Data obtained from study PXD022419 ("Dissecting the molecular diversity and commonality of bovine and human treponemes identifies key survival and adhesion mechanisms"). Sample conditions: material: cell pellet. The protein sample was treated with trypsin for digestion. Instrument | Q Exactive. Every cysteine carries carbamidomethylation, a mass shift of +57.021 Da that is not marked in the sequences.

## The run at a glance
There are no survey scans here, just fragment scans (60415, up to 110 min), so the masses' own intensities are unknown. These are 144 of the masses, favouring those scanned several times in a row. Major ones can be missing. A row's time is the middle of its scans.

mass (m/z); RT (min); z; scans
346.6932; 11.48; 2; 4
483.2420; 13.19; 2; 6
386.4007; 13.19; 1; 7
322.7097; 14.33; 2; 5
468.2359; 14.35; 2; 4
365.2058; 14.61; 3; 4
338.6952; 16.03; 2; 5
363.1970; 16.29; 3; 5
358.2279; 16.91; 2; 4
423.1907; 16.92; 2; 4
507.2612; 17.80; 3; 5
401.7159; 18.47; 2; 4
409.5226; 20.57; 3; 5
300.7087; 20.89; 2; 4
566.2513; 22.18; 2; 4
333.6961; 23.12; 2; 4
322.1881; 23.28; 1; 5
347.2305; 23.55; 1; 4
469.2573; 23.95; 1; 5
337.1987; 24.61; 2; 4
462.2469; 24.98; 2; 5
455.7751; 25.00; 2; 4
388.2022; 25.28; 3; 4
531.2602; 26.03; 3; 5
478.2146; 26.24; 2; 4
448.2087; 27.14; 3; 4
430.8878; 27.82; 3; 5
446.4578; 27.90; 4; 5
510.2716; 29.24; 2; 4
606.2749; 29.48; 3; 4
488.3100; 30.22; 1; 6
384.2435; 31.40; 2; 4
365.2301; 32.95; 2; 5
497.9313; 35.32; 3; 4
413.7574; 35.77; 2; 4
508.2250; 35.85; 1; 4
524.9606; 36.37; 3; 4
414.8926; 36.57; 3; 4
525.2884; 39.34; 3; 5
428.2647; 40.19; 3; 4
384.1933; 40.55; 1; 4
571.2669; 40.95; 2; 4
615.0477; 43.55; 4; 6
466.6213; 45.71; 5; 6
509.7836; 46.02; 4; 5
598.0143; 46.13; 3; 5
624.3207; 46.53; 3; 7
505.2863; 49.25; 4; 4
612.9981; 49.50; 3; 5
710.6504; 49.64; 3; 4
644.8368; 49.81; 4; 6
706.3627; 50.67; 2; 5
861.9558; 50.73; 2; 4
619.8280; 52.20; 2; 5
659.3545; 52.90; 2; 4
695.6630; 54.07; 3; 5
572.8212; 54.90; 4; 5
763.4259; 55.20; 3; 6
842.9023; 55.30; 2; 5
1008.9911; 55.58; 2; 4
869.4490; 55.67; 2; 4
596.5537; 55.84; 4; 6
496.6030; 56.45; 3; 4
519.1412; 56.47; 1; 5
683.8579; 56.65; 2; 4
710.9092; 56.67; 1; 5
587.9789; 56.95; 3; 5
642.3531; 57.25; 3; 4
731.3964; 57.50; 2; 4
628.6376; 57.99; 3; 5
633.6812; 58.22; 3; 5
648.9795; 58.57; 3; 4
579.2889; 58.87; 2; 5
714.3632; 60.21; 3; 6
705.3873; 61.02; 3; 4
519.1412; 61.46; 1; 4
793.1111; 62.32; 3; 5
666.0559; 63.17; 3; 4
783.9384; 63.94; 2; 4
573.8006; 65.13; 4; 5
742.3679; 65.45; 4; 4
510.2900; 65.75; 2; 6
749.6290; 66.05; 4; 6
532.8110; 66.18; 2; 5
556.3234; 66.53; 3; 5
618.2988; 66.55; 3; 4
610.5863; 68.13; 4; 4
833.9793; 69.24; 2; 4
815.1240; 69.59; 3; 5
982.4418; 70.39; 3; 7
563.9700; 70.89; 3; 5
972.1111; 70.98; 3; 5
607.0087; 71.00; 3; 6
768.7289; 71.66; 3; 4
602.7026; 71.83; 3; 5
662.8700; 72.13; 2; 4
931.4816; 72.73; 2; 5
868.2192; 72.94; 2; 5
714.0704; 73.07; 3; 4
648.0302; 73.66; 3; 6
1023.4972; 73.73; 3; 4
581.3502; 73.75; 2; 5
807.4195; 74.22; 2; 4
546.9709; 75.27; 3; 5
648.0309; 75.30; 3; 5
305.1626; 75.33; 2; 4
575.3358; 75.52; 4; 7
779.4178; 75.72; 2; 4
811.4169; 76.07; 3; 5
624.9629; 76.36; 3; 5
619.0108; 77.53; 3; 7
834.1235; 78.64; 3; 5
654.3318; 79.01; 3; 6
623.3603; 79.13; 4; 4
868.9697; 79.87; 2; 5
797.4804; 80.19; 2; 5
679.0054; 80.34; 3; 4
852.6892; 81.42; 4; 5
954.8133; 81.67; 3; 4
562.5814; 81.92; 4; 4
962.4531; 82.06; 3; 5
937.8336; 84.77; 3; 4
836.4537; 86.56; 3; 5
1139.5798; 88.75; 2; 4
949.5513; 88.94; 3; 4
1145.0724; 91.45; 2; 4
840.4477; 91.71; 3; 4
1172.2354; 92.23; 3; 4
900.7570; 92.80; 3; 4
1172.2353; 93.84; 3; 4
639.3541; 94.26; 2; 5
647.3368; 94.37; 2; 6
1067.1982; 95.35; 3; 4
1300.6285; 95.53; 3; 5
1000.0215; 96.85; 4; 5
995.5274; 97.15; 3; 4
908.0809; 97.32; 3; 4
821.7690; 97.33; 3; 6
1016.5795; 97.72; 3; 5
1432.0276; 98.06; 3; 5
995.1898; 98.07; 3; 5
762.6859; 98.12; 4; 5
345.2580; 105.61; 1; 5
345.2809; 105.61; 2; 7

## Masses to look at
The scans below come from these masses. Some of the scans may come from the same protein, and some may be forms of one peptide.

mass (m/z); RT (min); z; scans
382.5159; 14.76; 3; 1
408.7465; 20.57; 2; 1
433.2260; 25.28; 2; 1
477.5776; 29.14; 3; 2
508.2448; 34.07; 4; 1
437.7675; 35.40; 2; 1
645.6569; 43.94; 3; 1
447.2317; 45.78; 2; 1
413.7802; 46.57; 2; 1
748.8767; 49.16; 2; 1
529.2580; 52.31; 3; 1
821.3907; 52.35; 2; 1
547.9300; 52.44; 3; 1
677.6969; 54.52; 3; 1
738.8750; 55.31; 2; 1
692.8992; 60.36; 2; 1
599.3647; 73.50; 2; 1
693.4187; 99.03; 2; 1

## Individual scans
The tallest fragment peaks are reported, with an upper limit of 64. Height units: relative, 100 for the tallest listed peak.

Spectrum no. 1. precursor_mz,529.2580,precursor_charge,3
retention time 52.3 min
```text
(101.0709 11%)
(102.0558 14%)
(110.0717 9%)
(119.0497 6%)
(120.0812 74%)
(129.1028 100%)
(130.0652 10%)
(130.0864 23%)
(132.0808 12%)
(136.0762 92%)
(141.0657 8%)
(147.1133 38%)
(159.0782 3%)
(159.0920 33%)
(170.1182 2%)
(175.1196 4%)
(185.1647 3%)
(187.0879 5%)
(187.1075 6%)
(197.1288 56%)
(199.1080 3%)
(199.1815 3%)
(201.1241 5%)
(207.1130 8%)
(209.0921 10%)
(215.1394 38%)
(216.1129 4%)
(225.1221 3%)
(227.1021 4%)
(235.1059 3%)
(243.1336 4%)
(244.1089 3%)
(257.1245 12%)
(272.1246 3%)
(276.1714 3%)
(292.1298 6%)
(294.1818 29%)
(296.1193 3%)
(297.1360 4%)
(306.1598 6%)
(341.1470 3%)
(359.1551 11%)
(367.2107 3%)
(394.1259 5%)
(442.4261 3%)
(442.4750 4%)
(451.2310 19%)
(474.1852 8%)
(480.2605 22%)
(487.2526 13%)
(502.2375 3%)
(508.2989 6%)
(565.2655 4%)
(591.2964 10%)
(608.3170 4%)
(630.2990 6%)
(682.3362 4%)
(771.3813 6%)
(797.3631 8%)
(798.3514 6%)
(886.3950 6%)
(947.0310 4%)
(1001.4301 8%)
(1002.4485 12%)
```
Annotation: y1 +K = 147.1133, y2 +F = 294.1818, y3 +W = 480.2605, y4 +Q = 608.3170, y5 +Y = 771.3813, y6 +D = 886.3950, y7 +D = 1001.4301, y8^2+ +K = 565.2655, b2 +EL = 243.1336, y1-H2O = 129.1028, y1-NH3 = 130.0864, y2-H2O = 276.1714, y4-NH3 = 591.2964, b2-H2O = 225.1221, b6-H2O = 682.3362, b7-H2O = 797.3631, b7-NH3 = 798.3514, a1 = 102.0558, a2 = 215.1394, int YQ = 292.1298, int DKD = 359.1551, int DDY = 394.1259, int DKDD = 474.1852, Q immonium = 101.0709, F immonium = 120.0812, Y immonium = 136.0762, W immonium = 159.0920
Rank 1: ELVDKDDYQWFK
ID confidence: high
Competing matches: none close
Source protein: Uncharacterized protein (FUT82_12540, A0AAE6IVK4, Treponema phagedenis)

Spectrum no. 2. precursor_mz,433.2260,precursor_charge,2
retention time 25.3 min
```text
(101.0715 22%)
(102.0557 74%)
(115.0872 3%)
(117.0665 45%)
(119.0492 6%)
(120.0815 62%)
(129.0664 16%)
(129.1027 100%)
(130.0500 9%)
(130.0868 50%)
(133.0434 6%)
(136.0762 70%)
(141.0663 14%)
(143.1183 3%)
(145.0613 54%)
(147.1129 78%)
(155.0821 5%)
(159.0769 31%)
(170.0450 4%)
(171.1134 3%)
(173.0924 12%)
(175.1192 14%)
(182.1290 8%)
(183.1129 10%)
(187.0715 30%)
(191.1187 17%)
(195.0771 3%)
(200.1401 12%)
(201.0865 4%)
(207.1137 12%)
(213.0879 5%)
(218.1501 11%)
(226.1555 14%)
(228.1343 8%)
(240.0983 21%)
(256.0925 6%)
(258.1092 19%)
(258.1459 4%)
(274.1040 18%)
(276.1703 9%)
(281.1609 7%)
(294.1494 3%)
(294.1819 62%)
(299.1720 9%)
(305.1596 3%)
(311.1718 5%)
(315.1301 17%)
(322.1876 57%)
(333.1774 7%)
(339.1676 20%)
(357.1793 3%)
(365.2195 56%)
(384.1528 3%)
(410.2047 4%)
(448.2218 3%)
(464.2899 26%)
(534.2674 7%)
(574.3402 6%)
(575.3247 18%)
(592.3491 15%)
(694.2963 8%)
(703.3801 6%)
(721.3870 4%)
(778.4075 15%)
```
Annotation: y1 +K = 147.1129, y2 +F = 294.1819, y5 +GQL = 592.3491, b2 +TG = 159.0769, b3 +D = 274.1040, y1-H2O = 129.1027, y1-NH3 = 130.0868, y2-H2O = 276.1703, y5-NH3 = 575.3247, b2-H2O = 141.0663, b3-H2O = 256.0925, int GQL = 299.1720, Q immonium = 101.0715, F immonium = 120.0815
Rank 1: TGDGQLFK
ID confidence: very low
Competing matches: TGDQGLFK (very low)
The order of two neighbouring residues is in doubt.
Source protein: Fe-S cluster assembly ATP-binding protein (SAMN04487775_10894, A0A1I3M7D7, Treponema bryantii), if the peptide is right

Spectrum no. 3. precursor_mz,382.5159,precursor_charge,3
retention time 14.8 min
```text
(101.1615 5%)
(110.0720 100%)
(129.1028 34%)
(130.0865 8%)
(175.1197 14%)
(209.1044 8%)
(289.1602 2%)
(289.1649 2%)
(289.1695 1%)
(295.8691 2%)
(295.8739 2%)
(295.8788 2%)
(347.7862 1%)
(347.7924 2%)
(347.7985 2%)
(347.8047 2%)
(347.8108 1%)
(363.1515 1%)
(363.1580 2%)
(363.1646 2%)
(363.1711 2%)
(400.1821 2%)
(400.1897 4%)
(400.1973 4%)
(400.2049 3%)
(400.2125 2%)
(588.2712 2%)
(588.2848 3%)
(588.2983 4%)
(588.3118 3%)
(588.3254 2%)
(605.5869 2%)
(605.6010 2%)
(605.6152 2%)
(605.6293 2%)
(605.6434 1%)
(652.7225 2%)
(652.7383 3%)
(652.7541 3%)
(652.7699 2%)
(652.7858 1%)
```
Annotation: none made
Rank 1: unknown

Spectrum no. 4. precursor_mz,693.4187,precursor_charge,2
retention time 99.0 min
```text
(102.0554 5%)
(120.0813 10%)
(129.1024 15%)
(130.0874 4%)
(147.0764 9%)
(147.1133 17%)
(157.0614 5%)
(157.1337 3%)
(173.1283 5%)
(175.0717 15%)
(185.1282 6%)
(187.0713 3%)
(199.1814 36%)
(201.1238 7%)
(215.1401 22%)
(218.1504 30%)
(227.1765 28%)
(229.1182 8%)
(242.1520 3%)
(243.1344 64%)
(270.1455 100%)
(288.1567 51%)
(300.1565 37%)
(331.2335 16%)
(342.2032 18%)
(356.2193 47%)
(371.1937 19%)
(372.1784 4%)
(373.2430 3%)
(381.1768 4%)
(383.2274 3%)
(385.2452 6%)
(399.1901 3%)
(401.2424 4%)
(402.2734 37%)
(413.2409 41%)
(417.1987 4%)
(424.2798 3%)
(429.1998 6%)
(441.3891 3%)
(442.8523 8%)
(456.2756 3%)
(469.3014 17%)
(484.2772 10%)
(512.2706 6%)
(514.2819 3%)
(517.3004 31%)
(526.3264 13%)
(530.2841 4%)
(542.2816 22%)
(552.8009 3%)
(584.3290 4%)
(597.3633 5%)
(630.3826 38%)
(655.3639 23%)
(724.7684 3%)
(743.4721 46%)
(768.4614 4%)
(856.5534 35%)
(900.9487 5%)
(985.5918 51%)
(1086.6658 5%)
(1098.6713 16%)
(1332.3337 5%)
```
Annotation: y1 +K = 147.1133, y2 +A = 218.1504, y3 +L = 331.2335, y4 +A = 402.2734, y5 +D = 517.3004, y6 +I = 630.3826, y7 +L = 743.4721, y8 +I = 856.5534, y9 +E = 985.5918, y10 +I = 1098.6713, b2 +SS = 175.0717, b3 +I = 288.1567, b4 +I = 401.2424, b5 +E = 530.2841, y1-H2O = 129.1024, y1-NH3 = 130.0874, y2-NH3 = 201.1238, y4-NH3 = 385.2452, b2-H2O = 157.0614, b3-H2O = 270.1455, b4-H2O = 383.2274, b5-H2O = 512.2706, a2 = 147.0764, a4 = 373.2430, int AL-CO = 157.1337, int AL = 185.1282, int DA = 187.0713, int II-CO = 199.1814, int IE-CO = 215.1401, int II = 227.1765, int ID = 229.1182, int IE = 243.1344, int IDA = 300.1565, int LID = 342.2032, int IIE = 356.2193, int DALA = 371.1937, int LIDA = 413.2409, int IIEI = 469.3014, E immonium = 102.0554
Rank 1: SSIIEILIDALAK
ID confidence: high
Competing matches: none close
Source protein: Uncharacterized protein (FUT82_12540, A0AAE6IVK4, Treponema phagedenis)

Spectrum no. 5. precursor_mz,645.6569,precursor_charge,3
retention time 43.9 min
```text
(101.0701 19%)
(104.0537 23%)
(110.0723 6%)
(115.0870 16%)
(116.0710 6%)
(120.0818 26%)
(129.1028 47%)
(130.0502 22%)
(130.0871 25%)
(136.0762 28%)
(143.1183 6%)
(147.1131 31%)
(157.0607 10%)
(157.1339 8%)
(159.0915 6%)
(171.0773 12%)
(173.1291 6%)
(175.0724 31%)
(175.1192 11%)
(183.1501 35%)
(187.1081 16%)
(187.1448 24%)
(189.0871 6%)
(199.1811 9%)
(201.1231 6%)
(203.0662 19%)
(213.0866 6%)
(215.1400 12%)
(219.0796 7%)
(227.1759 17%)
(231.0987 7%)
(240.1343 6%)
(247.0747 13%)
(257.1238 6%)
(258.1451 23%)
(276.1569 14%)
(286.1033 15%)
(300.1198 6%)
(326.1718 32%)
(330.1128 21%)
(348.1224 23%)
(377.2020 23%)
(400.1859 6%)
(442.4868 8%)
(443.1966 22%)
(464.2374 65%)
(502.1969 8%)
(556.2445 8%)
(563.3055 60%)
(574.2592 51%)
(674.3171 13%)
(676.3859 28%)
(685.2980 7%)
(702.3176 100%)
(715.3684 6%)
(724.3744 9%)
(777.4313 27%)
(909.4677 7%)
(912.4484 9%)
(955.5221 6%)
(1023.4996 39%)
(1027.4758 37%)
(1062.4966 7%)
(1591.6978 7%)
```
Annotation: y1 +K = 147.1131, y2 +E = 276.1569, y3 +T = 377.2020, y4 +S = 464.2374, y5 +V = 563.3055, y6 +I = 676.3859, y7 +T = 777.4313, y9 +DM = 1023.4996, b2 +DS = 203.0662, b5 +TNR = 574.2592, b6 +Q = 702.3176, b7^2+ +P = 400.1859, b8 +I = 912.4484, b9 +D = 1027.4758, y1-H2O = 129.1028, y1-NH3 = 130.0871, y2-H2O = 258.1451, b3-H2O = 286.1033, b5-H2O = 556.2445, b6-NH3 = 685.2980, a2 = 175.0724, a6 = 674.3171, int ST-H2O = 171.0773, int VS = 187.1081, int TI-CO = 187.1448, int ST = 189.0871, int TE-H2O = 213.0866, int TI = 215.1400, int DM-CO = 219.0796, int TE = 231.0987, int DM = 247.0747, int PID = 326.1718, int DMT-H2O = 330.1128, int DMT = 348.1224, Q immonium = 101.0701, M immonium = 104.0537
Rank 1: DSTNRQPIDMTIVSTEK
ID confidence: high
Competing matches: none close
Source protein: Uncharacterized protein (FUT82_12540, A0AAE6IVK4, Treponema phagedenis)

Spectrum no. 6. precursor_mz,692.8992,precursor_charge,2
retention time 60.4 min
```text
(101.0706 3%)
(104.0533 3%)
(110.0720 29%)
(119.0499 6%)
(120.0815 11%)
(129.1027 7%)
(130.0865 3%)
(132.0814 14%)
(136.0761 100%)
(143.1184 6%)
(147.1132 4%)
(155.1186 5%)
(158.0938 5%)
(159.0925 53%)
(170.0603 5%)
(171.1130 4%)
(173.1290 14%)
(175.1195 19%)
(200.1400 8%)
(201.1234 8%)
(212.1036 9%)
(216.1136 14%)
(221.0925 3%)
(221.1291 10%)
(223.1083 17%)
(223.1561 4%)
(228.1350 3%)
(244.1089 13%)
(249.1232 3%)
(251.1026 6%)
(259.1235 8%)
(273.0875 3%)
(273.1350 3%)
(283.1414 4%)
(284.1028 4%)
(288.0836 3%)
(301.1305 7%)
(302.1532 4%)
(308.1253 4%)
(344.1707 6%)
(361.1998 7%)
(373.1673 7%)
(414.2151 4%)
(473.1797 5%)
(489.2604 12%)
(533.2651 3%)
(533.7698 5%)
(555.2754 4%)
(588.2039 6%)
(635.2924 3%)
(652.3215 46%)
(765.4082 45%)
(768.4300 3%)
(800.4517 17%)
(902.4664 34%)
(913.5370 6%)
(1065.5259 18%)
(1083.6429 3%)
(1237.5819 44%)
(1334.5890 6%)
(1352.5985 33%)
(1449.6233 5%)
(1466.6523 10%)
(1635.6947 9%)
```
Annotation: y1 +K = 147.1132, y8 = 800.4517, y9 +L = 913.5370, y11 +GI = 1083.6429, b2 +AV = 171.1130, b3 +M = 302.1532, y1-H2O = 129.1027, y1-NH3 = 130.0865, a2 = 143.1184, M immonium = 104.0533
Rank 1: AVMGILPLASGEVK
ID confidence: fairly high
Competing matches: none close
Source protein: Zinc transport system ATP-binding protein TroB (troB, A0A0B7GVQ2, Treponema phagedenis)

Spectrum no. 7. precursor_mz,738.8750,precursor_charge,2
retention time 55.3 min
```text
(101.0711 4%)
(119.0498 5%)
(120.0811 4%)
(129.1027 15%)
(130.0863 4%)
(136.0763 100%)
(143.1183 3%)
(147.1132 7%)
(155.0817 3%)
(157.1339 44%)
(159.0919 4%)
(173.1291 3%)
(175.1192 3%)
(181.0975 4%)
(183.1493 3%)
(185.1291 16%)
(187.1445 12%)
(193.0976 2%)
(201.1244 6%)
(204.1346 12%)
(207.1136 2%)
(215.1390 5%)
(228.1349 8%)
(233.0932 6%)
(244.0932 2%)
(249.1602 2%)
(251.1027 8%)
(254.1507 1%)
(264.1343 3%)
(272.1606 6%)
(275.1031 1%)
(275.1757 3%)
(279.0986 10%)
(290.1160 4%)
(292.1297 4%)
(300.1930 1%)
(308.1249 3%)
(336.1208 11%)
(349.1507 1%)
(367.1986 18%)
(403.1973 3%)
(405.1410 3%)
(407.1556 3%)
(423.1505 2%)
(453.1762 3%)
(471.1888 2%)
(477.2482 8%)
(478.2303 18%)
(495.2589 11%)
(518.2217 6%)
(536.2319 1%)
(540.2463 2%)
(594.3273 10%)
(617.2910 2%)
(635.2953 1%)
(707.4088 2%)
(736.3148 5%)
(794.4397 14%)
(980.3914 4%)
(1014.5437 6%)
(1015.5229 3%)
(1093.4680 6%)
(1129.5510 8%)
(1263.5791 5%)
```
Annotation: y1 +K = 147.1132, y2 +G = 204.1346, y3 +Y = 367.1986, y4 +Q = 495.2589, y5 +V = 594.3273, y6 +L = 707.4088, y7 +S = 794.4397, y10 +DGY = 1129.5510, b2 +AL = 185.1291, y1-H2O = 129.1027, y1-NH3 = 130.0863, y4-H2O = 477.2482, y4-NH3 = 478.2303, a2 = 157.1339, int SL-CO = 173.1291, int SL = 201.1244, int VQ = 228.1349, int YS-H2O = 233.0932, int YS = 251.1027, int QY-CO = 264.1343, int YD = 279.0986, int GYS-H2O = 290.1160, int QY = 292.1297, int SLV = 300.1930, int GYS = 308.1249, int YDG = 336.1208, int QYG = 349.1507, int DGYS = 423.1505, Q immonium = 101.0711, Y immonium = 136.0763
Rank 1: ALYDGYSLVQYGK
ID confidence: high
Competing matches: none close
Source protein: Uncharacterized protein (FUT82_12540, A0AAE6IVK4, Treponema phagedenis)

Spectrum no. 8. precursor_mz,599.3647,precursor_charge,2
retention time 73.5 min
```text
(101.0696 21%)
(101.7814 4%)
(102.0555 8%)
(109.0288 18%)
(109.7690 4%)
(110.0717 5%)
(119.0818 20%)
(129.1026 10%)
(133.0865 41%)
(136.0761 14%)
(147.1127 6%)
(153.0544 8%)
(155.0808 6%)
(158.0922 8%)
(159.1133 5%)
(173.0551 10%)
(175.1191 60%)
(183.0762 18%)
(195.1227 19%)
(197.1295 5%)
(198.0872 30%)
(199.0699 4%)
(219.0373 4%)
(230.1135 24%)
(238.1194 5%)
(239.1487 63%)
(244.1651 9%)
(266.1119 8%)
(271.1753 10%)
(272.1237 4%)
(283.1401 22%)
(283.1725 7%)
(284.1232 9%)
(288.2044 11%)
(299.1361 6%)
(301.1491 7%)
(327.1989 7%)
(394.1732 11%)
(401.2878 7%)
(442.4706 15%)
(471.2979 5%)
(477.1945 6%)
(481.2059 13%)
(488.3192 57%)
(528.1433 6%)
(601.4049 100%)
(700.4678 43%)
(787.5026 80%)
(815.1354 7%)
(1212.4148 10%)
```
Annotation: none made
Rank 1: no confident match

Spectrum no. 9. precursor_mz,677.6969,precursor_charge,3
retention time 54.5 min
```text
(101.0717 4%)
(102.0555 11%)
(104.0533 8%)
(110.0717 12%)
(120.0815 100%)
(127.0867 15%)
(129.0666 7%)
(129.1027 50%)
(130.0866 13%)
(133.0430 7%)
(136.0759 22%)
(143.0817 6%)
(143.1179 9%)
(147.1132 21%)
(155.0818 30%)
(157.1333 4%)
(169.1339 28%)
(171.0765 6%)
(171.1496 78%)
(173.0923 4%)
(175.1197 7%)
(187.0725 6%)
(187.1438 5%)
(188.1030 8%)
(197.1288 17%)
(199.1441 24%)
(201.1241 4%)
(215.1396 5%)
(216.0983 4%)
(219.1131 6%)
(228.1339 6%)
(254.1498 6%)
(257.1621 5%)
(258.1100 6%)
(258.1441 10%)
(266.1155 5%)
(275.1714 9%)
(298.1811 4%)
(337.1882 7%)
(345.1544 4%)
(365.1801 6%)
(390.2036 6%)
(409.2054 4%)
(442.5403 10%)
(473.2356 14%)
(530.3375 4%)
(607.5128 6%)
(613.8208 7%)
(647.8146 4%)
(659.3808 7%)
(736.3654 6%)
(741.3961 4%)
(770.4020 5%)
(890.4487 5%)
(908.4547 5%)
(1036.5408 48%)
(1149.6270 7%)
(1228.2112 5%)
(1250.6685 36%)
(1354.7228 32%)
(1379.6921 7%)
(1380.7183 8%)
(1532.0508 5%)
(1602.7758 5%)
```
Annotation: y1 +K = 147.1132, y4 +NLR = 530.3375, y5 +E = 659.3808, y8 +FTE = 1036.5408, y9 +I = 1149.6270, y10 +T = 1250.6685, y11 +E = 1379.6921, b2 +VV = 199.1441, y1-H2O = 129.1027, y1-NH3 = 130.0866, y4-NH3^2+ = 257.1621, y6-H2O = 770.4020, y16-NH3^2+ = 908.4547, a2 = 171.1496, int GP-CO = 127.0867, int GP = 155.0818, int PV-CO = 169.1339, int EG = 187.0725, int TI-CO = 187.1438, int PV = 197.1288, int TI = 215.1396, int NL = 228.1339, int GPV = 254.1498, int AEG = 258.1100, E immonium = 102.0555, F immonium = 120.0815
Rank 1: VVAEGPVETIFTEENLRK
ID confidence: fairly high
Competing matches: none close
Source protein: Zinc transport system ATP-binding protein TroB (troB, A0A0B7GVQ2, Treponema phagedenis)

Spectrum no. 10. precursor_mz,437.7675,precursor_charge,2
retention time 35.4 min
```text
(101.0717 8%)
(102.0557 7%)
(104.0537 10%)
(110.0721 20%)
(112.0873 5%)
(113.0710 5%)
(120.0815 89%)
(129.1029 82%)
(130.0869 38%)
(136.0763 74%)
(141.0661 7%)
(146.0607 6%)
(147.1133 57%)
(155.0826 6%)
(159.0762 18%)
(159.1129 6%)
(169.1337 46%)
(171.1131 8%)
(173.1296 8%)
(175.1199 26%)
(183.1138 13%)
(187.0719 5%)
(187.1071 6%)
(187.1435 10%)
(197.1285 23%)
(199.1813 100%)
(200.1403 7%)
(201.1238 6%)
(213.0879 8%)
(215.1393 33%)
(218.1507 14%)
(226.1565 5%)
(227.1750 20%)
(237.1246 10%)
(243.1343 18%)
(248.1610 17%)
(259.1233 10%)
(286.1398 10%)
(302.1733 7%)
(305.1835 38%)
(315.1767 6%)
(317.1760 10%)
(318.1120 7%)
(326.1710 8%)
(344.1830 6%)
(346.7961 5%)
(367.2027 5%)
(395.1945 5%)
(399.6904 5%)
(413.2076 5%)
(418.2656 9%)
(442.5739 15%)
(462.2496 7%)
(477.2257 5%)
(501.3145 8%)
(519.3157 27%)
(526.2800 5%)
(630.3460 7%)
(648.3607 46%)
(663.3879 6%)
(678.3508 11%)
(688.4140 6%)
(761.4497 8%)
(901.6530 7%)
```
Annotation: y1 +K = 147.1133, y2 +A = 218.1507, y3 +S = 305.1835, y4 +L = 418.2656, y5 +T = 519.3157, y6 +E = 648.3607, y7 +L = 761.4497, b2 +LL = 227.1750, y1-H2O = 129.1029, y1-NH3 = 130.0869, y2-H2O = 200.1403, y2-NH3 = 201.1238, y6-H2O = 630.3460, a2 = 199.1813, int TLS = 302.1733, int LET-H2O = 326.1710, int LET = 344.1830, E immonium = 102.0557
Rank 1: LLETLSAK
ID confidence: high
Competing matches: none close
Source protein: DUF4340 domain-containing protein (FUT82_00115, A0A0B7GZ54, Treponema phagedenis)

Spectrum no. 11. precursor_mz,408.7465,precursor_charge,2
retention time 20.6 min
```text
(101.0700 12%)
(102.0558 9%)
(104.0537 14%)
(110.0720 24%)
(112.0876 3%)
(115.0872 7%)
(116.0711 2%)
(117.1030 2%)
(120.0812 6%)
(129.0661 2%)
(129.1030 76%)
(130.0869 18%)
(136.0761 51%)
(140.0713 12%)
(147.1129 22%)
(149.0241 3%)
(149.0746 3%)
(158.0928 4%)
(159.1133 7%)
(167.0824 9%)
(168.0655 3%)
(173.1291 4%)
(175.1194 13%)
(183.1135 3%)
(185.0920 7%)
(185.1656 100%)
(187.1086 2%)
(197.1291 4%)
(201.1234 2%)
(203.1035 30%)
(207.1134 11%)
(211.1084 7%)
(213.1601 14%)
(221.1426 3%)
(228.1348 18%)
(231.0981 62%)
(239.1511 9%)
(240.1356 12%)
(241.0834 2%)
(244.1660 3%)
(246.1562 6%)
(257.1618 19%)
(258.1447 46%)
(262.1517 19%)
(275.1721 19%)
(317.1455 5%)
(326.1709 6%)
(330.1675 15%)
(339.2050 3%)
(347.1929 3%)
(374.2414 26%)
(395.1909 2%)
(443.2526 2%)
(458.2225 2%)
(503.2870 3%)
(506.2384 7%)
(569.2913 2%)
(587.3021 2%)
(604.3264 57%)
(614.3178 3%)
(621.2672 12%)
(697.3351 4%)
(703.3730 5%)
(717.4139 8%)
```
Annotation: y1 +K = 147.1129, y2 +Q = 275.1721, y3 +V = 374.2414, y4 +E = 503.2870, y5 +T = 604.3264, y6 +I = 717.4139, b2 +VI = 213.1601, b4 +TE = 443.2526, y1-H2O = 129.1030, y1-NH3 = 130.0869, y2-H2O = 257.1618, y2-NH3 = 258.1447, y5-NH3 = 587.3021, a2 = 185.1656, int TEV = 330.1675, int TEVQ = 458.2225, Q immonium = 101.0700, E immonium = 102.0558
Rank 1: VITEVQK
ID confidence: high
Competing matches: none close
Source protein: Uncharacterized protein (FUT82_12540, A0AAE6IVK4, Treponema phagedenis)

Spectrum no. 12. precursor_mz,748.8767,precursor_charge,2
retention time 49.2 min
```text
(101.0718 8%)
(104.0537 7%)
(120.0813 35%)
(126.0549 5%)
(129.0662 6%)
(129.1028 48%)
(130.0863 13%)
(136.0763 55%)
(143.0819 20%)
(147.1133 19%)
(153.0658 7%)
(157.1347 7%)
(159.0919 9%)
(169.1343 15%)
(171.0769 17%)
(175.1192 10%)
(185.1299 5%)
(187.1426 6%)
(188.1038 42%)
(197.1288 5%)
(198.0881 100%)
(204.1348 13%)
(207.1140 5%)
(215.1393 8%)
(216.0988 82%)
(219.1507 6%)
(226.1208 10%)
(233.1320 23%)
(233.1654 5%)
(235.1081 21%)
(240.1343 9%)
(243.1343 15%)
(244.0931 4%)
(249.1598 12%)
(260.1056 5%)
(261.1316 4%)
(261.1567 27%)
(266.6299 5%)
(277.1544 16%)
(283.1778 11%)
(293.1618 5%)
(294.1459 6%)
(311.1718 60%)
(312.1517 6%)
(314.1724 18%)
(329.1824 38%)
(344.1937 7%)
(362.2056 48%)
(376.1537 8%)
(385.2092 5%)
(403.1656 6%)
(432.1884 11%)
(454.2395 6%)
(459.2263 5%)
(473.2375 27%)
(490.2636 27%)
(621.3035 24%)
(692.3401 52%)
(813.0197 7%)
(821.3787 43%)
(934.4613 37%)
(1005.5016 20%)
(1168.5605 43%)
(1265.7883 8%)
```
Annotation: y1 +K = 147.1133, y2 +G = 204.1348, y3 +G = 261.1567, y4 +T = 362.2056, y5 +Q = 490.2636, y6 +M = 621.3035, y7 +A = 692.3401, y8 +E = 821.3787, y9 +I = 934.4613, y10 +A = 1005.5016, y11 +Y = 1168.5605, b2 +NT = 216.0988, b3 +I = 329.1824, y1-H2O = 129.1028, y1-NH3 = 130.0863, y4-H2O = 344.1937, y5-NH3 = 473.2375, y9-NH3^2+ = 459.2263, b2-H2O = 198.0881, b3-H2O = 311.1718, b3-NH3 = 312.1517, a2 = 188.1038, int AI-CO = 157.1347, int AI = 185.1299, int TI-CO = 187.1426, int TI-H2O = 197.1288, int YA-CO = 207.1140, int TI = 215.1393, int YA = 235.1081, int IE = 243.1343, int IY-CO = 249.1598, int MQ = 260.1056, int IY = 277.1544, int AIE = 314.1724, int AIEA = 385.2092, int AMQT = 432.1884, Q immonium = 101.0718, M immonium = 104.0537, Y immonium = 136.0763
Rank 1: NTIYAIEAMQTGGK
ID confidence: high
Competing matches: none close
Source protein: Uncharacterized protein (FUT82_12540, A0AAE6IVK4, Treponema phagedenis)

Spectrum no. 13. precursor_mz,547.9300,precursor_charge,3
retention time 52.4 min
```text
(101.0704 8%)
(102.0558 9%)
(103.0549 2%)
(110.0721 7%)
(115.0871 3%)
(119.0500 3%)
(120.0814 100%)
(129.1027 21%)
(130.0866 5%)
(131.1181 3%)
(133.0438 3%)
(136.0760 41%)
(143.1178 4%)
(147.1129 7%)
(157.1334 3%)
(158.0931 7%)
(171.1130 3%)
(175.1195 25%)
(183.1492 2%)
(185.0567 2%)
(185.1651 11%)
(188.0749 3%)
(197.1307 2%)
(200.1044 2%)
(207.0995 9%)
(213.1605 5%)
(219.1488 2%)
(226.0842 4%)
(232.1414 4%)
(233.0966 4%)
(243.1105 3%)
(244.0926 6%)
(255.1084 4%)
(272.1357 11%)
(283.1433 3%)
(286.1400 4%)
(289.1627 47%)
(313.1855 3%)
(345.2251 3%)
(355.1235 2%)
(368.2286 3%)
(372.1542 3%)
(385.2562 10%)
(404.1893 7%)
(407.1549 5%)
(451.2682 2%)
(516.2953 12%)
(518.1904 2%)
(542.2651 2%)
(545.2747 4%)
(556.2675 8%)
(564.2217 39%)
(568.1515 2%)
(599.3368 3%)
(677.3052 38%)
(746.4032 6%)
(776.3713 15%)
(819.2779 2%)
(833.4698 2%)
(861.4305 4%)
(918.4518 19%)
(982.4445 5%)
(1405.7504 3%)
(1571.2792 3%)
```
Annotation: y1 +R = 175.1195, y2 +N = 289.1627, y3 +D = 404.1893, y4 +C = 564.2217, y5 +L = 677.3052, y6 +V = 776.3713, b3 +LAQ = 313.1855, b5 +NE = 556.2675, y1-NH3 = 158.0931, y2-NH3 = 272.1357, a2 = 157.1334, int VL-CO = 185.1651, int AQ = 200.1044, int VL = 213.1605, int NE-H2O = 226.0842, int QN = 243.1105, int NE = 244.0926, int QNE = 372.1542, int NEY = 407.1549, Q immonium = 101.0704, E immonium = 102.0558, F immonium = 120.0814, C(cam) immonium = 133.0438, Y immonium = 136.0760
Rank 1: LAQNEYFVLCDNR
ID confidence: high
Competing matches: none close
Source protein: Signal peptidase I (lepB, A0AAE6M7P8, Treponema phagedenis)

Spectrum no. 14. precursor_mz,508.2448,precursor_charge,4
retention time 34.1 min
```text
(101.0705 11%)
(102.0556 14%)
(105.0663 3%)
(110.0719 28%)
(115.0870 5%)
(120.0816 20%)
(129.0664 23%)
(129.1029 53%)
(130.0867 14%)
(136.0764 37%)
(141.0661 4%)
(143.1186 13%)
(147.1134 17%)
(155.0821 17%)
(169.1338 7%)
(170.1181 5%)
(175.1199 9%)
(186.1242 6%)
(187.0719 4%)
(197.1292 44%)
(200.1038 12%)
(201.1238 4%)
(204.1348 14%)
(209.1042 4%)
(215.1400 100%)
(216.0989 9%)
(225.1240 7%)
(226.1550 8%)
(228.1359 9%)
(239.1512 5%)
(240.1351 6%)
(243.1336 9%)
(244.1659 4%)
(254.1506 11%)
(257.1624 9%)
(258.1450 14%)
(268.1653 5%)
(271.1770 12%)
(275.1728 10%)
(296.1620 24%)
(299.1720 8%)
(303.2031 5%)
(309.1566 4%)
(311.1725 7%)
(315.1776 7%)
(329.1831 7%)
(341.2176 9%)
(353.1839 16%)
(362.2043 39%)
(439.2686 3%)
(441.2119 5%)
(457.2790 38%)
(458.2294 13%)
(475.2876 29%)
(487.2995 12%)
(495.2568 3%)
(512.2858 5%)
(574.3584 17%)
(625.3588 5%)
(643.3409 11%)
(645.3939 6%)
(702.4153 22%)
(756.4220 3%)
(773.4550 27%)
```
Annotation: y1 +R = 175.1199, y5 = 487.2995, y2-NH3 = 271.1770, E immonium = 102.0556, H immonium = 110.0719, Y immonium = 136.0764
Rank 1: NAAHYANYGLEDSHAAGIR
ID confidence: low
Competing matches: none close
Source protein: DUF4340 domain-containing protein (FUT82_00115, A0A0B7GZ54, Treponema phagedenis), if the peptide is right
Apparently also in the isolation window: EIAGAVLSQK, 2+, precursor 508.29. Ions: y1 = 147.1134, b2 = 243.1336, y2 = 275.1728, y3 = 362.2043, y4 = 475.2876, y5 = 574.3584, y6 = 645.3939, y7 = 702.4153, y8 = 773.4550

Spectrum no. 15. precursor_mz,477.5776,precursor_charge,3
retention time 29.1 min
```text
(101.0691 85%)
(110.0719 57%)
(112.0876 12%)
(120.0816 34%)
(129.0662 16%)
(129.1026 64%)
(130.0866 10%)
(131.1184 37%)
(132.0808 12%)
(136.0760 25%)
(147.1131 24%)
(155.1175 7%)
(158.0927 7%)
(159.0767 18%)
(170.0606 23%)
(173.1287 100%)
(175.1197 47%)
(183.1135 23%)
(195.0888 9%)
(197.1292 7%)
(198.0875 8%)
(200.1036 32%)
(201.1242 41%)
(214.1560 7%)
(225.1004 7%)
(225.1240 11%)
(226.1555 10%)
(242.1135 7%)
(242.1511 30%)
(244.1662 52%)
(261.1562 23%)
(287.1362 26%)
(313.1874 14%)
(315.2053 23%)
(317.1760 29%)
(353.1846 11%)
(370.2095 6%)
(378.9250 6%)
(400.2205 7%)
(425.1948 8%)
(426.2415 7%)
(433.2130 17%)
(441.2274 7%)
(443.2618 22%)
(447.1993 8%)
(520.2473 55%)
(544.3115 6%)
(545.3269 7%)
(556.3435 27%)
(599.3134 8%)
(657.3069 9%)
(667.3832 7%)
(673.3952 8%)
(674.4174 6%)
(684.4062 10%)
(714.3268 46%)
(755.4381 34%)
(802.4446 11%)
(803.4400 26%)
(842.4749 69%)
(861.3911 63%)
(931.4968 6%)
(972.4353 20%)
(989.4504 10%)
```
Annotation: y1 +R = 175.1197, y4 +SGN = 433.2130, y5 +S = 520.2473, y6 +H = 657.3069, y7 +G = 714.3268, y8 +F = 861.3911, y9 +Q = 989.4504, b2 +IQ = 242.1511, y1-NH3 = 158.0927, y9-NH3 = 972.4353, b2-NH3 = 225.1240, a2 = 214.1560, H immonium = 110.0719, R-NH3 immonium = 112.0876, F immonium = 120.0816
Rank 1: IQSLQFGHSSGNR
ID confidence: high
Competing matches: none close
Source protein: DUF4340 domain-containing protein (FUT82_00115, A0A0B7GZ54, Treponema phagedenis)
Apparently also in the isolation window: ISAQIQAPK, 2+, precursor 478.28. Ions: y1 = 147.1131, b2 = 201.1242, y2 = 244.1662, y3 = 315.2053, b4 = 400.2205, y4 = 443.2618, y5 = 556.3435, y6 = 684.4062, y7 = 755.4381, y8 = 842.4749

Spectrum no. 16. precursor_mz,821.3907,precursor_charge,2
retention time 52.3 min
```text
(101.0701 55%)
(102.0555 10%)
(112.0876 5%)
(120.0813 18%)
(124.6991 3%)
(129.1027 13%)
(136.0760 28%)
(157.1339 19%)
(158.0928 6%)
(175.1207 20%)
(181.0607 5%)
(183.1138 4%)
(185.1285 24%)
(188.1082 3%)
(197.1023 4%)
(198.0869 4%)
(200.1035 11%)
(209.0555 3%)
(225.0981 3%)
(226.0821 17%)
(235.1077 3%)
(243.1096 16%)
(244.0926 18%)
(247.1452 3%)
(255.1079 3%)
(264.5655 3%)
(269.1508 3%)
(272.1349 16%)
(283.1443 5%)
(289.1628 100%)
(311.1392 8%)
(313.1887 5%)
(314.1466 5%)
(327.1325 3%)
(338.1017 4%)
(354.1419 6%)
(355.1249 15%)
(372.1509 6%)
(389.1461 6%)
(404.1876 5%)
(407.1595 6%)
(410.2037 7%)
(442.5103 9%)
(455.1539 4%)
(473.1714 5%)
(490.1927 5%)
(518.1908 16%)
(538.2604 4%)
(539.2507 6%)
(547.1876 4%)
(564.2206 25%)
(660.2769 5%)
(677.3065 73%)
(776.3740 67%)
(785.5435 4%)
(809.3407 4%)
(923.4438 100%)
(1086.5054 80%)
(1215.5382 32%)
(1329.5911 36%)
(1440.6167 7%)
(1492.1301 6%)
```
The same neutral mass as scan 13, in a different charge state and at about the same time. Shared peaks include that scan's b3, y1, y2, y3, y4, y5 and y6.
Annotation: y1 +R = 175.1207, y2 +N = 289.1628, y3 +D = 404.1876, y4 +C = 564.2206, y5 +L = 677.3065, y6 +V = 776.3740, y7 +F = 923.4438, y8 +Y = 1086.5054, y9 +E = 1215.5382, y10 +N = 1329.5911, b2 +LA = 185.1285, b3 +Q = 313.1887, y1-NH3 = 158.0928, y2-NH3 = 272.1349, y4-NH3 = 547.1876, y5-NH3 = 660.2769, y11-NH3 = 1440.6167, b4-NH3 = 410.2037, b5-H2O = 538.2604, b5-NH3 = 539.2507, a2 = 157.1339, int AQ = 200.1035, int NE-H2O = 226.0821, int QN = 243.1096, int NE = 244.0926, int FV = 247.1452, int YF-CO = 283.1443, int YF = 311.1392, int AQN = 314.1466, int QNE-H2O = 354.1419, int QNE = 372.1509, int NEY-H2O = 389.1461, int NEY = 407.1595, Q immonium = 101.0701, E immonium = 102.0555, R-NH3 immonium = 112.0876, F immonium = 120.0813, Y immonium = 136.0760
Rank 1: LAQNEYFVLCDNR
ID confidence: high
Competing matches: none close
Source protein: Signal peptidase I (lepB, A0AAE6M7P8, Treponema phagedenis)

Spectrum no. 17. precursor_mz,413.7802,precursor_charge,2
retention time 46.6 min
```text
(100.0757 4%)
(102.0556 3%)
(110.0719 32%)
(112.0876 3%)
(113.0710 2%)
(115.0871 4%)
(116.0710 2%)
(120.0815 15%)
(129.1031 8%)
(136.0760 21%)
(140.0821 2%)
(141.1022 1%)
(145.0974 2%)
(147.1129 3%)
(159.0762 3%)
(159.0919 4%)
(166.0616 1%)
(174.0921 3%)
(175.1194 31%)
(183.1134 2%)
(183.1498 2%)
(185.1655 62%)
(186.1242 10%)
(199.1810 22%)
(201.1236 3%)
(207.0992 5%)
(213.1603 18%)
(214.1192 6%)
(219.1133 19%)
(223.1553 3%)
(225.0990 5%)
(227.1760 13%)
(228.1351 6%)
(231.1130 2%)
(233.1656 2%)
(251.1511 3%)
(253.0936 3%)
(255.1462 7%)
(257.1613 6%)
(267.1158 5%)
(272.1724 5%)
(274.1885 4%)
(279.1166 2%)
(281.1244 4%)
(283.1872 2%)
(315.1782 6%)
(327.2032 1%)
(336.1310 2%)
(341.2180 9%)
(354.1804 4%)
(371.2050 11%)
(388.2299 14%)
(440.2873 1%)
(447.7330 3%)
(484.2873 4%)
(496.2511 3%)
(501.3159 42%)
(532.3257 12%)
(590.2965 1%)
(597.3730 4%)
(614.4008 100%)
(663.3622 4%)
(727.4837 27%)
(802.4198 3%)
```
Annotation: y1 +R = 175.1194, y2 +V = 274.1885, y3 +N = 388.2299, y4 +L = 501.3159, y5 +L = 614.4008, y6 +L = 727.4837, b2 +VL = 213.1603, y2-NH3 = 257.1613, y3-NH3 = 371.2050, y4-NH3 = 484.2873, y5-NH3 = 597.3730, a2 = 185.1655, int NV-CO = 186.1242, int LL-CO = 199.1810, int NV = 214.1192, int LL = 227.1760, int LN = 228.1351, int LNV = 327.2032, int LLN = 341.2180, int LLNV = 440.2873, R-NH3 immonium = 112.0876
Rank 1: VLLLNVR
ID confidence: high
Competing matches: none close
Source protein: Zinc transport system ATP-binding protein TroB (troB, A0A0B7GVQ2, Treponema phagedenis)

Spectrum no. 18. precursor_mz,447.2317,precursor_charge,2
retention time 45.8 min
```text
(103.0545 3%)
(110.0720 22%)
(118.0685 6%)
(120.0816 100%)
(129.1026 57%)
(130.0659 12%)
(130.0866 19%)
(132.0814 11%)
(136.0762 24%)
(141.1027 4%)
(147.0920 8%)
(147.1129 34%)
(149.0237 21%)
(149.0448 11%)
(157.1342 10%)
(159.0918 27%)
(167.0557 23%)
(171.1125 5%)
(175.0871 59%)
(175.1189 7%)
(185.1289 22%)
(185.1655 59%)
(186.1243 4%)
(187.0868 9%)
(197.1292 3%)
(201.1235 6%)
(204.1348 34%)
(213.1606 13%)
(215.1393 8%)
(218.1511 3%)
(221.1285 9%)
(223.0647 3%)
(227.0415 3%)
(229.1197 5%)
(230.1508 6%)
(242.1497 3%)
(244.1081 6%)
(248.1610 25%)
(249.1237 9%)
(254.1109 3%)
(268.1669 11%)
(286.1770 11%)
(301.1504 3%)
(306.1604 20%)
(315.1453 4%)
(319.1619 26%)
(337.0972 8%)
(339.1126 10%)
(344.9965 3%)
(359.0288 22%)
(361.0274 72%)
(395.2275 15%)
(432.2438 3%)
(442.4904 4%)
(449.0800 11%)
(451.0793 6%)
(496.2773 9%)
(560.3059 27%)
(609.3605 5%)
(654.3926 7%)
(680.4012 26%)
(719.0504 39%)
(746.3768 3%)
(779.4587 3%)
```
Annotation: y1 +K = 147.1129, y2 +G = 204.1348, y3 +D = 319.1619, y4 +I = 432.2438, y6 +GA = 560.3059, y7 +W = 746.3768, y1-H2O = 129.1026, y1-NH3 = 130.0866, y2-H2O = 186.1243, y3-H2O = 301.1504, a2 = 306.1604, int GAI = 242.1497, int WGA = 315.1453, F immonium = 120.0816, W immonium = 159.0918
Rank 1: FWGAIDGK
ID confidence: high
Competing matches: none close
Source protein: Signal peptidase I (lepB, A0AAE6M7P8, Treponema phagedenis)
Apparently also in the isolation window: IVALTFTK, 2+, precursor 446.78. Ions: b2 = 213.1606, y2 = 248.1610, y3 = 395.2275, y4 = 496.2773, y5 = 609.3605, y6 = 680.4012

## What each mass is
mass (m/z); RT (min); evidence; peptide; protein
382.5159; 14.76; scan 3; unknown; -
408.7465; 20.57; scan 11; VITEVQK; Uncharacterized protein (A0AAE6IVK4)
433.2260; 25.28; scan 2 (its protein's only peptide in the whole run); TGDGQLFK (only a guess); Fe-S cluster assembly ATP-binding protein (A0A1I3M7D7), if the peptide is right (rests on one peptide)
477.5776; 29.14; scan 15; IQSLQFGHSSGNR; DUF4340 domain-containing protein (A0A0B7GZ54)
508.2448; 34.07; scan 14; NAAHYANYGLEDSHAAGIR (uncertain); DUF4340 domain-containing protein (A0A0B7GZ54), if the peptide is right
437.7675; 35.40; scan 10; LLETLSAK; DUF4340 domain-containing protein (A0A0B7GZ54)
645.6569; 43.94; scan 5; DSTNRQPIDMTIVSTEK; Uncharacterized protein (A0AAE6IVK4)
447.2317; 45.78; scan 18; FWGAIDGK; lepB
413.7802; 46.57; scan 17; VLLLNVR; troB
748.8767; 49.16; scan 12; NTIYAIEAMQTGGK; Uncharacterized protein (A0AAE6IVK4)
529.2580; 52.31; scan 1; ELVDKDDYQWFK; Uncharacterized protein (A0AAE6IVK4)
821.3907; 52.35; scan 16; LAQNEYFVLCDNR; lepB
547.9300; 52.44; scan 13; LAQNEYFVLCDNR; lepB
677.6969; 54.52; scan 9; VVAEGPVETIFTEENLRK; troB
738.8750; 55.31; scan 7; ALYDGYSLVQYGK; Uncharacterized protein (A0AAE6IVK4)
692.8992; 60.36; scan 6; AVMGILPLASGEVK; troB
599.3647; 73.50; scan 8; unknown; -
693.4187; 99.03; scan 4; SSIIEILIDALAK; Uncharacterized protein (A0AAE6IVK4)

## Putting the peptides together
- Scans 1, 4, 5, 7, 11 and 12: 6 peptides of Uncharacterized protein (FUT82_12540, A0AAE6IVK4, Treponema phagedenis). These scans cover residues 69-81, 103-115, 165-185 and 266-294 of its 308 residues.
- Scans 6, 9 and 17: 3 peptides of Zinc transport system ATP-binding protein TroB (troB, A0A0B7GVQ2, Treponema phagedenis). These scans cover residues 80-93 and 238-262 of its 281 residues.
- Scans 10 and 15: 2 peptides of DUF4340 domain-containing protein (FUT82_00115, A0A0B7GZ54, Treponema phagedenis). These scans cover residues 107-114 and 208-220 of its 307 residues. Scan 14 may belong here too.
- Scans 13, 16 and 18: 2 peptides of Signal peptidase I (lepB, A0AAE6M7P8, Treponema phagedenis). These scans cover residues 189-201 and 209-216 of its 236 residues.